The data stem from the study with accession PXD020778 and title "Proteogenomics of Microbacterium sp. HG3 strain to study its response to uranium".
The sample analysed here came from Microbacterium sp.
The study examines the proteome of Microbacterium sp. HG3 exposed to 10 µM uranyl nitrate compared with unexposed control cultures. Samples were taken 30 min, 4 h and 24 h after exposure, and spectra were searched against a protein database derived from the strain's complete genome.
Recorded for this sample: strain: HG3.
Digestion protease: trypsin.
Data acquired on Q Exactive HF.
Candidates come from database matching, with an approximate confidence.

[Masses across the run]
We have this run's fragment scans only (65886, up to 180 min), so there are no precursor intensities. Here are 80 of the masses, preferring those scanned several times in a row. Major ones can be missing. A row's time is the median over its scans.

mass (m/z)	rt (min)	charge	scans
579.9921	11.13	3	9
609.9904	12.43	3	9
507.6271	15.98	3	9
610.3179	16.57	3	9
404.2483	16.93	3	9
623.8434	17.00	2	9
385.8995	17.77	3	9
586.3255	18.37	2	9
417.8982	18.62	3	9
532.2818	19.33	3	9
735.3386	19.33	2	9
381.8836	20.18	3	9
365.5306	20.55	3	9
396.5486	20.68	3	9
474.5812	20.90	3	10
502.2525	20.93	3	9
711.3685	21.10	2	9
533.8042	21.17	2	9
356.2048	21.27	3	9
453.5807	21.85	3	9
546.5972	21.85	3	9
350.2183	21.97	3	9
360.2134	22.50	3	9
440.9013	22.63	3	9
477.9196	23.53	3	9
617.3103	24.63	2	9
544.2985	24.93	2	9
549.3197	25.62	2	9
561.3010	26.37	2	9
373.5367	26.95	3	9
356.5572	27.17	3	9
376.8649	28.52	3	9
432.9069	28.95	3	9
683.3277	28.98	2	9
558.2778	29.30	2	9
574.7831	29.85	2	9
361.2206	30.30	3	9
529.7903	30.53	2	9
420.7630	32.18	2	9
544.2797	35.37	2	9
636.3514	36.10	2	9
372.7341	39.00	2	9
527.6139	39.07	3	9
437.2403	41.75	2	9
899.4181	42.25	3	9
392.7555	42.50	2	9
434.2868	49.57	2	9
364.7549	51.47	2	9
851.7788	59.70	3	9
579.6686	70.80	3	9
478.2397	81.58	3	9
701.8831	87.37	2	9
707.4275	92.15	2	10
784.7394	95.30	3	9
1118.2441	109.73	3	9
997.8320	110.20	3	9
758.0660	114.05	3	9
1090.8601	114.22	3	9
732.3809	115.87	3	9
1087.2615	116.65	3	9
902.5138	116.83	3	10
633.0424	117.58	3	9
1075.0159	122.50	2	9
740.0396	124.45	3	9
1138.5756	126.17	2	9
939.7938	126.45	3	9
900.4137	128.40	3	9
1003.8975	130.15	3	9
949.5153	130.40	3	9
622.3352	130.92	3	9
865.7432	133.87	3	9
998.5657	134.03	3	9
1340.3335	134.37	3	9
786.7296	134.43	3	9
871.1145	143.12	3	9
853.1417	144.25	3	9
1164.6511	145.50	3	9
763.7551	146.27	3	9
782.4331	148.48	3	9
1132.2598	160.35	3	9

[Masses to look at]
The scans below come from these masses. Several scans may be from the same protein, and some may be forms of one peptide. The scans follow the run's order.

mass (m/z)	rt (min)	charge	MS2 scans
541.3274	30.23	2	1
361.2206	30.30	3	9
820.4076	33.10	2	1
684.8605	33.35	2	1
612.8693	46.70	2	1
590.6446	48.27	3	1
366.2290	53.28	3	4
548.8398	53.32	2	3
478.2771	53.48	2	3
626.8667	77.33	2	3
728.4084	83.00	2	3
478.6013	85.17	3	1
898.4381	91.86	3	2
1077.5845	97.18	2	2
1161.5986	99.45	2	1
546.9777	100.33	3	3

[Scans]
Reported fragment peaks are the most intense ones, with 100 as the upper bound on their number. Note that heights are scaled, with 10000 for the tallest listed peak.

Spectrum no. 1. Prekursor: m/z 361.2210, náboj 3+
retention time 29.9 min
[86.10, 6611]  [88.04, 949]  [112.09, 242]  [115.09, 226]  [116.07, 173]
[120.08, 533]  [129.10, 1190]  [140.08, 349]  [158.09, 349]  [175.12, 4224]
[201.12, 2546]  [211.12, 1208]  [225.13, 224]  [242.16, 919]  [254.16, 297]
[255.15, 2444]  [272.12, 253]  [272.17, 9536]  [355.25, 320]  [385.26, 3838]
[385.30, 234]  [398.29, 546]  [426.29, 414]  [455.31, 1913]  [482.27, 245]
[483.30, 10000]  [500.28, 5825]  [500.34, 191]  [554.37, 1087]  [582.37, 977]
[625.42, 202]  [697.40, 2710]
Leading candidate: MRPRRLPR 0.45
Source protein: Type II secretion system protein GspF domain-containing protein (MLI01_05030, A0A4Y4B1L5, Microbacterium maritypicum), if the peptide is right
Fragment matches: immonium L/I 86.10; immonium R-NH3 112.09; y1-NH3 158.09; y1 175.12; y2-H2O 254.16; y2-NH3 255.15; y2 272.17; y3 385.26; internal-RRL 426.29; b5 697.40

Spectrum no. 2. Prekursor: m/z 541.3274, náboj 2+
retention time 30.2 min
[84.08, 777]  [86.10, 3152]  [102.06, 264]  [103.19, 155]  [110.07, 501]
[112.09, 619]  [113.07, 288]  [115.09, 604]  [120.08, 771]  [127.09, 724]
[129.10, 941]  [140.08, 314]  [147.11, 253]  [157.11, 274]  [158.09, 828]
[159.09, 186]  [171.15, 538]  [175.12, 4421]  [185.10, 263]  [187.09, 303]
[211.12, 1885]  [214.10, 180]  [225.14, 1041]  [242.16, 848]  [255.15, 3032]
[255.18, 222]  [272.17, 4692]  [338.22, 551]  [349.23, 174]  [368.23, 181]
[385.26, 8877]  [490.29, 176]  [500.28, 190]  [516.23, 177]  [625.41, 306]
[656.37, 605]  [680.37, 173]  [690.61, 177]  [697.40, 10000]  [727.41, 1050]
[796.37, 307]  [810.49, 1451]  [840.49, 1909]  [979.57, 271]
Leading candidate: MRPRRLPR 0.70
Source protein: Type II secretion system protein GspF domain-containing protein (MLI01_05030, A0A4Y4B1L5, Microbacterium maritypicum), if the peptide is right
Fragment matches: immonium L/I 86.10; immonium R-NH3 112.09; y1-H2O 157.11; y1-NH3 158.09; y1 175.12; y2-NH3 255.15; y2 272.17; y5++ 349.23; y3-NH3 368.23; y3 385.26; b5-NH3 680.37; b5 697.40; b6 810.49

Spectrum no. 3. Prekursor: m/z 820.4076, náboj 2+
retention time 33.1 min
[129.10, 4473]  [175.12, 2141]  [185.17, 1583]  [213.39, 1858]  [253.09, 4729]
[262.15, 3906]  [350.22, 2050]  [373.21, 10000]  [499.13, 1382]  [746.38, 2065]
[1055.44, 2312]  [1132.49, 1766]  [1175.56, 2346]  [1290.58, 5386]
Leading candidate: LVHDGSAVDFPEPEK 0.90
Source protein: Aspartate-semialdehyde dehydrogenase (NMQ05_13960, A0ACD4B3T0, Microbacterium maritypicum)
Fragment matches: y1-H2O 129.10; a2 185.17; internal-HD 253.09; b3 350.22; y3 373.21; y6 746.38; y11 1175.56; y12 1290.58

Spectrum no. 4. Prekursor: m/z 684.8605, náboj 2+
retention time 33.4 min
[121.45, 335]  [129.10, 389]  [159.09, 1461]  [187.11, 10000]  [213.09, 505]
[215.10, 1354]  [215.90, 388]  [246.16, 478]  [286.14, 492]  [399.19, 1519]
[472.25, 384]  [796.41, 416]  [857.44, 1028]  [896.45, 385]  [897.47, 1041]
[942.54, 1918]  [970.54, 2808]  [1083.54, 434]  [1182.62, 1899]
Leading candidate: KRDEASGLLPDPA 0.90
Source protein: Twin-arginine translocase subunit TatC (tatC, A0ACD4BB84, Microbacterium maritypicum)
Fragment matches: y2 187.11; internal-PD 213.09; y4 399.19; b8 857.44; a9 942.54; b9 970.54; b11 1182.62

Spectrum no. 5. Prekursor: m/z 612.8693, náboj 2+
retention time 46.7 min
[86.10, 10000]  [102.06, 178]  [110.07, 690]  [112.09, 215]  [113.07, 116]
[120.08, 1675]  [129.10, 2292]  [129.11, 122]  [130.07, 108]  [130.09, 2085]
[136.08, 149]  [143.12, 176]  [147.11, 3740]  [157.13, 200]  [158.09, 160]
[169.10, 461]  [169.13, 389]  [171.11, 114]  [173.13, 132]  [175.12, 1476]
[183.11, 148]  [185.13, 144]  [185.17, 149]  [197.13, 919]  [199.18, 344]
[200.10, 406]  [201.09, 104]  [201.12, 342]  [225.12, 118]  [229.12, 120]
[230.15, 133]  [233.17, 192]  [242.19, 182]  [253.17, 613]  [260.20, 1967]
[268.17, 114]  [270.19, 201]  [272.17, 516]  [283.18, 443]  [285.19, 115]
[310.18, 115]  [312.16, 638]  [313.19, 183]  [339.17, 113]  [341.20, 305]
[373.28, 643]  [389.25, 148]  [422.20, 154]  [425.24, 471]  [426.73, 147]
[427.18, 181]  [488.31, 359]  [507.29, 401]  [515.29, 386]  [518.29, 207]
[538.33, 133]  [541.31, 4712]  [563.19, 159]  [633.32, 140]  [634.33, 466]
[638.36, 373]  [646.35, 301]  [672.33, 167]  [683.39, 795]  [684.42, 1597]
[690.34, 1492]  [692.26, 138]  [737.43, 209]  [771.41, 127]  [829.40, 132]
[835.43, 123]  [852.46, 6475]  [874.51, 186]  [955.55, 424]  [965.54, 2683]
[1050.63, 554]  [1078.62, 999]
Leading candidate: IRGVDPVDIIK 0.99
Source protein: Thiamine pyrophosphate-dependent dehydrogenase E1 component subunit alpha (NMQ05_17420, A0ACD4B616, Microbacterium maritypicum)
Fragment matches: immonium L/I 86.10; immonium R-NH3 112.09; y1-H2O 129.10; immonium R 129.11; y1-NH3 130.09; y1 147.11; internal-PV-CO 169.13; internal-PV 197.13; internal-DI-CO 201.12; internal-DI 229.12; y2-H2O 242.19; b2-NH3 253.17; y2 260.20; b2 270.19; internal-VDP 312.16; y3 373.28; internal-PVDI 425.24; b8++ 426.73; internal-DPVD 427.18; y4 488.31; internal-PVDII 538.33; b5 541.31; b6 638.36; b7 737.43; b8-NH3 835.43; b8 852.46; y9 955.55; b9 965.54; a10 1050.63; b10 1078.62

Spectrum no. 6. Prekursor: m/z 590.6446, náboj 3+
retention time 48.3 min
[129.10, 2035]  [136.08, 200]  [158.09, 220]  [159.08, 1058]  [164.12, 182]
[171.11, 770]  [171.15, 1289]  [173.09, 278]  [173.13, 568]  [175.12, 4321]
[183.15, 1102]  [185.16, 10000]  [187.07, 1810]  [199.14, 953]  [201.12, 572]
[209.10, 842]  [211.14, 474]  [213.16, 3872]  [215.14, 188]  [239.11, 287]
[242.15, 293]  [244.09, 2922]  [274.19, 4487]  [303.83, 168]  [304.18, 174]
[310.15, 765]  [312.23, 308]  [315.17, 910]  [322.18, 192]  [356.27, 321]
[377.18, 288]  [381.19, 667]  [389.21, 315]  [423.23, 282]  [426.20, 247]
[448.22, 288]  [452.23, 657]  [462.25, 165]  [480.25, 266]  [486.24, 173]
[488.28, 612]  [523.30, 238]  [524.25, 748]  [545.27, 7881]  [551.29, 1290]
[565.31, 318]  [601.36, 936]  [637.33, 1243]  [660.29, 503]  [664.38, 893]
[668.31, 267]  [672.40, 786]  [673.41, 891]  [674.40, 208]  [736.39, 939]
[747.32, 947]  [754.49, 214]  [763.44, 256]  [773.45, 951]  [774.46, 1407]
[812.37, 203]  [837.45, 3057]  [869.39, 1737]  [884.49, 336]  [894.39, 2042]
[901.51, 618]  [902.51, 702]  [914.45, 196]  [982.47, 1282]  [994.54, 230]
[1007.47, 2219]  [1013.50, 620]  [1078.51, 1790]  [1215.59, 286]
Leading candidate: VIVAATHAIFSDPASDR 0.99
Fragment matches: y1-NH3 158.09; internal-AS 159.08; internal-VA 171.11; internal-AT 173.09; y1 175.12; a2 185.16; internal-HA 209.10; b2 213.16; internal-TH 239.11; internal-VAA 242.15; internal-ATH 310.15; b3 312.23; internal-HAI 322.18; y3 377.18; internal-AATH 381.19; internal-THAI 423.23; y4 448.22; y5 545.27; y6 660.29; b7-H2O 674.40; y7 747.32; b8 763.44; y8 894.39; y9 1007.47; y10 1078.51; y11 1215.59
Looks chimeric with: KKVPLSTLQTALVDVR, 3+, precursor 590.03. Ions: y2 274.19; b3 356.27; y3 389.21; y4 488.28; y5 601.36; y6 672.40; y7 773.45; y8 901.51

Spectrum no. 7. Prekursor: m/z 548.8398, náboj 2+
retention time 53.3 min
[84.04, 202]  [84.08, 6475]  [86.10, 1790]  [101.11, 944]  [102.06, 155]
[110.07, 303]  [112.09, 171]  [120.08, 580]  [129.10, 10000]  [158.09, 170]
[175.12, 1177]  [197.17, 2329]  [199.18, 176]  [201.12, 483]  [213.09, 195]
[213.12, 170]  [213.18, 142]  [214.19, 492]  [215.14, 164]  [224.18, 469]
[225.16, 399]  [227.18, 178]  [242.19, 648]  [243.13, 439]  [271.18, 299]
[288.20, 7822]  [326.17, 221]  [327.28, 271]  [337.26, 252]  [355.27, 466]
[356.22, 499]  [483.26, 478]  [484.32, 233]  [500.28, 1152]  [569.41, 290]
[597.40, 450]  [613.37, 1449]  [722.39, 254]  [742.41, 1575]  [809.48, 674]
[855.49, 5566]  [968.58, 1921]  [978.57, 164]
Leading candidate: KILELPDLR 0.99
Source protein: a variant or close relative of Aspartate-semialdehyde dehydrogenase (NMQ05_13960, A0ACD4B3T0, Microbacterium maritypicum)
Fragment matches: immonium E-H2O 84.04; immonium K-NH3 84.08; immonium L/I 86.10; a1 101.11; immonium E 102.06; immonium R-NH3 112.09; y1-NH3 158.09; y1 175.12; internal-IL-CO 199.18; internal-PD 213.09; a2 214.19; internal-LE-CO 215.14; b2-H2O 224.18; b2-NH3 225.16; internal-IL 227.18; b2 242.19; internal-LE 243.13; y2-NH3 271.18; y2 288.20; internal-LPD 326.17; a3 327.28; b3-H2O 337.26; b3 355.27; internal-ILE 356.22; y4-NH3 483.26; b4 484.32; y4 500.28; a5 569.41; b5 597.40; y5 613.37; y6 742.41; b7 809.48; y7 855.49; y8 968.58

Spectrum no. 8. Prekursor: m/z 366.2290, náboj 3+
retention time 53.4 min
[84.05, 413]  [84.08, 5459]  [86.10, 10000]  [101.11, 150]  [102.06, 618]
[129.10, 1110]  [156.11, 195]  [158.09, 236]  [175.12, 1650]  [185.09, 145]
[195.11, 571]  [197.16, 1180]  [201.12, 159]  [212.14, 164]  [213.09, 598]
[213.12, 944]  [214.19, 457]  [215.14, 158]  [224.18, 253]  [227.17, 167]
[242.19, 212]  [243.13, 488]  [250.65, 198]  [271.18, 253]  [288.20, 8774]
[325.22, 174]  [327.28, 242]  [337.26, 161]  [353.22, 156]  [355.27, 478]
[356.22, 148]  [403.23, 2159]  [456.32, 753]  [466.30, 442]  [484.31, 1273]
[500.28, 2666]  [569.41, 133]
Same neutral mass as scan 7, at another charge and at about the same time. Shared peaks include scan 7's b2, b3, b4, y1, y2 and y4.
Leading candidate: KILELPDLR 0.99
Source protein: a variant or close relative of Aspartate-semialdehyde dehydrogenase (NMQ05_13960, A0ACD4B3T0, Microbacterium maritypicum)
Fragment matches: immonium E-H2O 84.05; immonium K-NH3 84.08; immonium L/I 86.10; a1 101.11; immonium E 102.06; y1-NH3 158.09; y1 175.12; internal-PD-CO 185.09; internal-PD 213.09; a2 214.19; internal-LE-CO 215.14; b2-H2O 224.18; internal-IL 227.17; b2 242.19; internal-LE 243.13; y4++ 250.65; y2-NH3 271.18; y2 288.20; a3 327.28; b3-H2O 337.26; b3 355.27; internal-ILE 356.22; y3 403.23; a4 456.32; b4-H2O 466.30; b4 484.31; y4 500.28

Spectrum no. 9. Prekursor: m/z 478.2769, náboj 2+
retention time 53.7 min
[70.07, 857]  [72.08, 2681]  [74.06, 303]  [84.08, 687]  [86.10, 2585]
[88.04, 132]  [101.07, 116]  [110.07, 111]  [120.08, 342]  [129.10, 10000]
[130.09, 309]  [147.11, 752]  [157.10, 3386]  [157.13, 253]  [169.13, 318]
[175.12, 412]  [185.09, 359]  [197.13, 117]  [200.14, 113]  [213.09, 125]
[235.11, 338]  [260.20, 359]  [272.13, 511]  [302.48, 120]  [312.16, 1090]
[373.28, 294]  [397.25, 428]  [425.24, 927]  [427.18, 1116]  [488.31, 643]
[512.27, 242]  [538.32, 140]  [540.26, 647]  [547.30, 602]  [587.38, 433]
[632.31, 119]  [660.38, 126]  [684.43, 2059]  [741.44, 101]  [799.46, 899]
Compared with scan 5, the neutral mass is about 269.18 Da lighter. Shared peaks include that scan's y1, y2, y3 and y4. Moved by the same mass: that scan's b5 to 272.13 (b3 here).
Leading candidate: GVDPVDIIK 0.99
Source protein: Thiamine pyrophosphate-dependent dehydrogenase E1 component subunit alpha (NMQ05_17420, A0ACD4B616, Microbacterium maritypicum)
Fragment matches: immonium P 70.07; immonium V 72.08; immonium K-NH3 84.08; immonium L/I 86.10; immonium D 88.04; a2 129.10; y1-NH3 130.09; y1 147.11; b2 157.10; internal-PV-CO 169.13; internal-DP-CO 185.09; internal-PV 197.13; internal-DP 213.09; y2 260.20; b3 272.13; internal-VDP 312.16; y3 373.28; internal-PVDI 425.24; internal-DPVD 427.18; y4 488.31; internal-PVDII 538.32; y5 587.38; y6 684.43; y7 799.46

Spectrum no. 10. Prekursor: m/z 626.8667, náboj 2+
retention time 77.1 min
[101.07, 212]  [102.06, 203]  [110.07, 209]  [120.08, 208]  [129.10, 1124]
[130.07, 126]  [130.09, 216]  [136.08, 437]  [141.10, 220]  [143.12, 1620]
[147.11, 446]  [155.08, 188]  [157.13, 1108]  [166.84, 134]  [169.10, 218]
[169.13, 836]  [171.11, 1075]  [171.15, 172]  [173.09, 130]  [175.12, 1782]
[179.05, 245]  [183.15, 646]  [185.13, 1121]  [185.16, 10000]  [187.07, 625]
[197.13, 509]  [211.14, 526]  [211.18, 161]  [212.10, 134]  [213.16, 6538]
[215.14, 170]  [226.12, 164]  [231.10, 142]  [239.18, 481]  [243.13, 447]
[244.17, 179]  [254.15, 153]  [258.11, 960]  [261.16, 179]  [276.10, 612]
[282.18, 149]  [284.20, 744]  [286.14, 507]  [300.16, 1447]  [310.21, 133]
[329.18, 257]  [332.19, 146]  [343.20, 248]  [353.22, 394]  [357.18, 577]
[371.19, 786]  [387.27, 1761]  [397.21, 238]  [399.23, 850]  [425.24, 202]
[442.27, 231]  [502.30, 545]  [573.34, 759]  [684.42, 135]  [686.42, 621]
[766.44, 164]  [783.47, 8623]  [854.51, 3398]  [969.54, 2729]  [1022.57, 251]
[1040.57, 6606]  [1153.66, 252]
Leading candidate: VLADAPLADLVR 0.99
Fragment matches: internal-AP-CO 141.10; internal-LA-CO 157.13; internal-AP 169.10; y1 175.12; internal-PL-CO 183.15; internal-LA 185.13; a2 185.16; internal-AD 187.07; internal-PL 211.14; b2 213.16; internal-ADA 258.11; internal-APL 282.18; b3 284.20; internal-LAD 300.16; internal-APLA 353.22; internal-LADA 371.19; y3 387.27; internal-DAPL 397.21; b4 399.23; y4 502.30; y5 573.34; y6 686.42; y7 783.47; y8 854.51; y9 969.54; y10-H2O 1022.57; y10 1040.57; y11 1153.66

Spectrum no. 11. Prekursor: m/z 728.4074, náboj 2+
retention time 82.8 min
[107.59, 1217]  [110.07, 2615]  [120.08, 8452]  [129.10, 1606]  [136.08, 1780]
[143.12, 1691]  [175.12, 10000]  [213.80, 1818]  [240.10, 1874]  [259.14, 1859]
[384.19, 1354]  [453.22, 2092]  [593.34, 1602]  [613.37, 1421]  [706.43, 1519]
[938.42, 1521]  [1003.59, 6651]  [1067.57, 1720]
Leading candidate: [Gln->pyro-Glu]-QQGRPSIIGFLTR 0.99
Source protein: Xylose transport system permease protein XylH (MLI01_25330, A0A4Y4B780, Microbacterium maritypicum)
Fragment matches: immonium F 120.08; y1 175.12; b2 240.10; y2-NH3 259.14; b4 453.22; y5 593.34; y6 706.43; y9 1003.59; b10 1067.57

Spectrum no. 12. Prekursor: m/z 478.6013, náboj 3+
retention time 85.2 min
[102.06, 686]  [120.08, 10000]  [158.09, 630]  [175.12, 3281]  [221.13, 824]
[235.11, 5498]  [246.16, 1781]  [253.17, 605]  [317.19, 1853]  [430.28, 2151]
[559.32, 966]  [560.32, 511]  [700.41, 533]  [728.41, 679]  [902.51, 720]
Leading candidate: DFLRPVFELAAR 0.99
Fragment matches: immonium E 102.06; immonium F 120.08; y1-NH3 158.09; y1 175.12; a2 235.11; y2 246.16; y3 317.19; y4 430.28; y5 559.32; a6 700.41; b6 728.41; y8 902.51

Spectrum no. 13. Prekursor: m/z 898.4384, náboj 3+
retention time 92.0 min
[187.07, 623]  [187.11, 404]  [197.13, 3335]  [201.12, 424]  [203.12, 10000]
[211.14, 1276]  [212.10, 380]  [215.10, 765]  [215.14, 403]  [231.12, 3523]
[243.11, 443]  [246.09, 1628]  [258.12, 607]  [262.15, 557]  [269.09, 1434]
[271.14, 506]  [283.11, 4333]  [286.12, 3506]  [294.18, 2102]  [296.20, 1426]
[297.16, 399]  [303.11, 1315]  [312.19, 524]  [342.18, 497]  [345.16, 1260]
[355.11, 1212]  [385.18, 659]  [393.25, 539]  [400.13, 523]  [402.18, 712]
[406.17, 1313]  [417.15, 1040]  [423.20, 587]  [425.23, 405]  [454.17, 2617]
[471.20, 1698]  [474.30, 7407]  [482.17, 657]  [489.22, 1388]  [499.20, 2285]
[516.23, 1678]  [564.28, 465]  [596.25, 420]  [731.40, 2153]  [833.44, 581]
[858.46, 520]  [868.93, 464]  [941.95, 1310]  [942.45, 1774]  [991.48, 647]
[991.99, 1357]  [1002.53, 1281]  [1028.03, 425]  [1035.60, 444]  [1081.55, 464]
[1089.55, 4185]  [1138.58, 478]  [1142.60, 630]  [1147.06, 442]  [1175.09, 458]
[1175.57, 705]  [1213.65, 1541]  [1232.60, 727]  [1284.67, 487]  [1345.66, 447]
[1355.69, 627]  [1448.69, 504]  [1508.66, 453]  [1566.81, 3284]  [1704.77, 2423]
Leading candidate: VMNGNPVVFFQDVEDRDAADSLVR 0.90
Fragment matches: a2 203.12; b2 231.12; internal-NGN 286.12; internal-PVV 296.20; internal-MNG 303.11; b3 345.16; b4 402.18; internal-FFQ 423.20; y4 474.30; b5-NH3 499.20; b5 516.23; b6-NH3 596.25; y7 731.40; y16++ 941.95; y16++ iso1 942.45; y17++ 991.48; y17++ iso1 991.99; y9 1002.53; y19++ 1089.55; y12 1345.66
Looks chimeric with: VMPLTVPM[Oxidation]LMPNAAAGNLSLQFHAR, 3+, precursor 899.14. Ions: y7 858.46; y10 1142.60; y11 1213.65; y12 1284.67; y15 1566.81

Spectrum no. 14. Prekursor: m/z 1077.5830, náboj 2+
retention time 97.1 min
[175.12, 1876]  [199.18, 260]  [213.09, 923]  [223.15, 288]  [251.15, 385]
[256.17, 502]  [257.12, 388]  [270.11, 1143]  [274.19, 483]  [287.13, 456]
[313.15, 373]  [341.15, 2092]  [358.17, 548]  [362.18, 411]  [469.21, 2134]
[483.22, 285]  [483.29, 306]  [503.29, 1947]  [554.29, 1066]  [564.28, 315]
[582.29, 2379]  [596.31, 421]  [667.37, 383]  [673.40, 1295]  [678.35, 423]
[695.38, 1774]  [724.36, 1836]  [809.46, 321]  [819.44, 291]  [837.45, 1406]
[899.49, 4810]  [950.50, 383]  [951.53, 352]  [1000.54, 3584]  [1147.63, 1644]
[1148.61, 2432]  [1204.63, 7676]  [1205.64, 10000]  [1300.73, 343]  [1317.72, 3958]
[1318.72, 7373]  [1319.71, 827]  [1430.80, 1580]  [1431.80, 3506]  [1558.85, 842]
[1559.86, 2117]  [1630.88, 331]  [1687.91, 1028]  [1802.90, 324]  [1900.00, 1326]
Leading candidate: AALPDGAQLLGFTPEAVGTAVR 0.99
Fragment matches: y1 175.12; internal-PD 213.09; b3 256.17; internal-GAQ 257.12; internal-PDG 270.11; y2 274.19; internal-PDGA 341.15; internal-PDGAQ 469.21; y5 503.29; internal-PDGAQL 582.29; b7 596.31; y7 673.40; b8 724.36; b9-H2O 819.44; b9 837.45; y9 899.49; y10 1000.54; y12 1204.63; y12 iso1 1205.64; y13 1317.72; y14 1430.80; y15 1558.85

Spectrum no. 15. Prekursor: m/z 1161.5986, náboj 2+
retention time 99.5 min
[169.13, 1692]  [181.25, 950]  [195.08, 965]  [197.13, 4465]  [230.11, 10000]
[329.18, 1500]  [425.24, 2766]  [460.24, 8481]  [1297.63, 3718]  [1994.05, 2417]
Leading candidate: AASVPSGQVQATVSGSTVTGTFAAK 0.60 or TQVPVLDGTLPYYSDLVPSEK with an M+1 precursor 0.15
Another sequence also explains some of the peaks.
Fragment matches for the leading candidate: b3 230.11; b4 329.18; y21 1994.05

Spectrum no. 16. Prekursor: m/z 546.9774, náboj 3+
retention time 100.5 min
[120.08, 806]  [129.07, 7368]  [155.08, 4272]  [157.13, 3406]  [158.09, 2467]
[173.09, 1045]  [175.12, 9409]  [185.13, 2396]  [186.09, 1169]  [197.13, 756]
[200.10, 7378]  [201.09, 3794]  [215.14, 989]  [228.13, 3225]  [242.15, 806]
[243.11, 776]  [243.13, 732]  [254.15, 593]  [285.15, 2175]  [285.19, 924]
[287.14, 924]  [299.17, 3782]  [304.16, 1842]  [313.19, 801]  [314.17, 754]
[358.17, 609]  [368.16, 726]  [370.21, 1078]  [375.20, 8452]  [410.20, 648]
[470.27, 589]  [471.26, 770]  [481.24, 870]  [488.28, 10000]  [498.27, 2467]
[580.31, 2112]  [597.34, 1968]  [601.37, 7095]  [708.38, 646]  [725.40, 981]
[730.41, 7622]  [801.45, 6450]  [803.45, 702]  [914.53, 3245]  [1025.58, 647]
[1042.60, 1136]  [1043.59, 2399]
Leading candidate: GAALNAVQIAEILAER 0.99
Source protein: Aspartate-semialdehyde dehydrogenase (NMQ05_13960, A0ACD4B3T0, Microbacterium maritypicum)
Fragment matches: b2 129.07; internal-AL-CO 157.13; y1-NH3 158.09; internal-AE-CO 173.09; y1 175.12; internal-AL 185.13; internal-NA 186.09; b3 200.10; internal-AE 201.09; internal-EI-CO 215.14; internal-LN 228.13; internal-QI 242.15; internal-EI 243.13; internal-NAV 285.15; y2-NH3 287.14; internal-ALN 299.17; y2 304.16; b4 313.19; internal-IAE 314.17; internal-AALN 370.21; y3 375.20; y4-H2O 470.27; y4-NH3 471.26; b6-NH3 481.24; y4 488.28; b6 498.27; b7-NH3 580.31; b7 597.34; y5 601.37; b8 725.40; y6 730.41; y7 801.45; y8 914.53; y9 1042.60

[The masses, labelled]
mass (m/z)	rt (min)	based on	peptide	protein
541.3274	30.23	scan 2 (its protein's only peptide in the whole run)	MRPRRLPR (uncertain)	Type II secretion system protein GspF domain-containing protein (A0A4Y4B1L5), if the peptide is right (rests on one peptide)
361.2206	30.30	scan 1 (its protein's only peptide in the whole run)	MRPRRLPR (only a guess)	Type II secretion system protein GspF domain-containing protein (A0A4Y4B1L5), if the peptide is right (rests on one peptide)
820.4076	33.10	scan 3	LVHDGSAVDFPEPEK	Aspartate-semialdehyde dehydrogenase (A0ACD4B3T0)
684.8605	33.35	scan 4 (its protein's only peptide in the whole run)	KRDEASGLLPDPA	tatC (rests on one peptide)
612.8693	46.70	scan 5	IRGVDPVDIIK	Thiamine pyrophosphate-dependent dehydrogenase E1 component subunit alpha (A0ACD4B616)
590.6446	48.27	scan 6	VIVAATHAIFSDPASDR	-
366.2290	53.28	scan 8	KILELPDLR	a variant or close relative of Aspartate-semialdehyde dehydrogenase (A0ACD4B3T0)
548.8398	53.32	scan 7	KILELPDLR	a variant or close relative of Aspartate-semialdehyde dehydrogenase (A0ACD4B3T0)
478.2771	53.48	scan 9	GVDPVDIIK	Thiamine pyrophosphate-dependent dehydrogenase E1 component subunit alpha (A0ACD4B616)
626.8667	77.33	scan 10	VLADAPLADLVR	-
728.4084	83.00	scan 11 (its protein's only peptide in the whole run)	[Gln->pyro-Glu]-QQGRPSIIGFLTR	Xylose transport system permease protein XylH (A0A4Y4B780) (rests on one peptide)
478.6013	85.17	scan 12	DFLRPVFELAAR	-
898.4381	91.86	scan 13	VMNGNPVVFFQDVEDRDAADSLVR	-
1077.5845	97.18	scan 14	AALPDGAQLLGFTPEAVGTAVR	-
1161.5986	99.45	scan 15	AASVPSGQVQATVSGSTVTGTFAAK (uncertain)	-
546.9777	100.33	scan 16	GAALNAVQIAEILAER	Aspartate-semialdehyde dehydrogenase (A0ACD4B3T0)

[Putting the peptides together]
- Scans 3, 7, 8 and 16: 3 peptides of Aspartate-semialdehyde dehydrogenase (NMQ05_13960, A0ACD4B3T0, Microbacterium maritypicum) or of its close relatives.
- Scans 5 and 9: 2 peptides of Thiamine pyrophosphate-dependent dehydrogenase E1 component subunit alpha (NMQ05_17420, A0ACD4B616, Microbacterium maritypicum). These scans cover residues 103-113 of its 375 residues.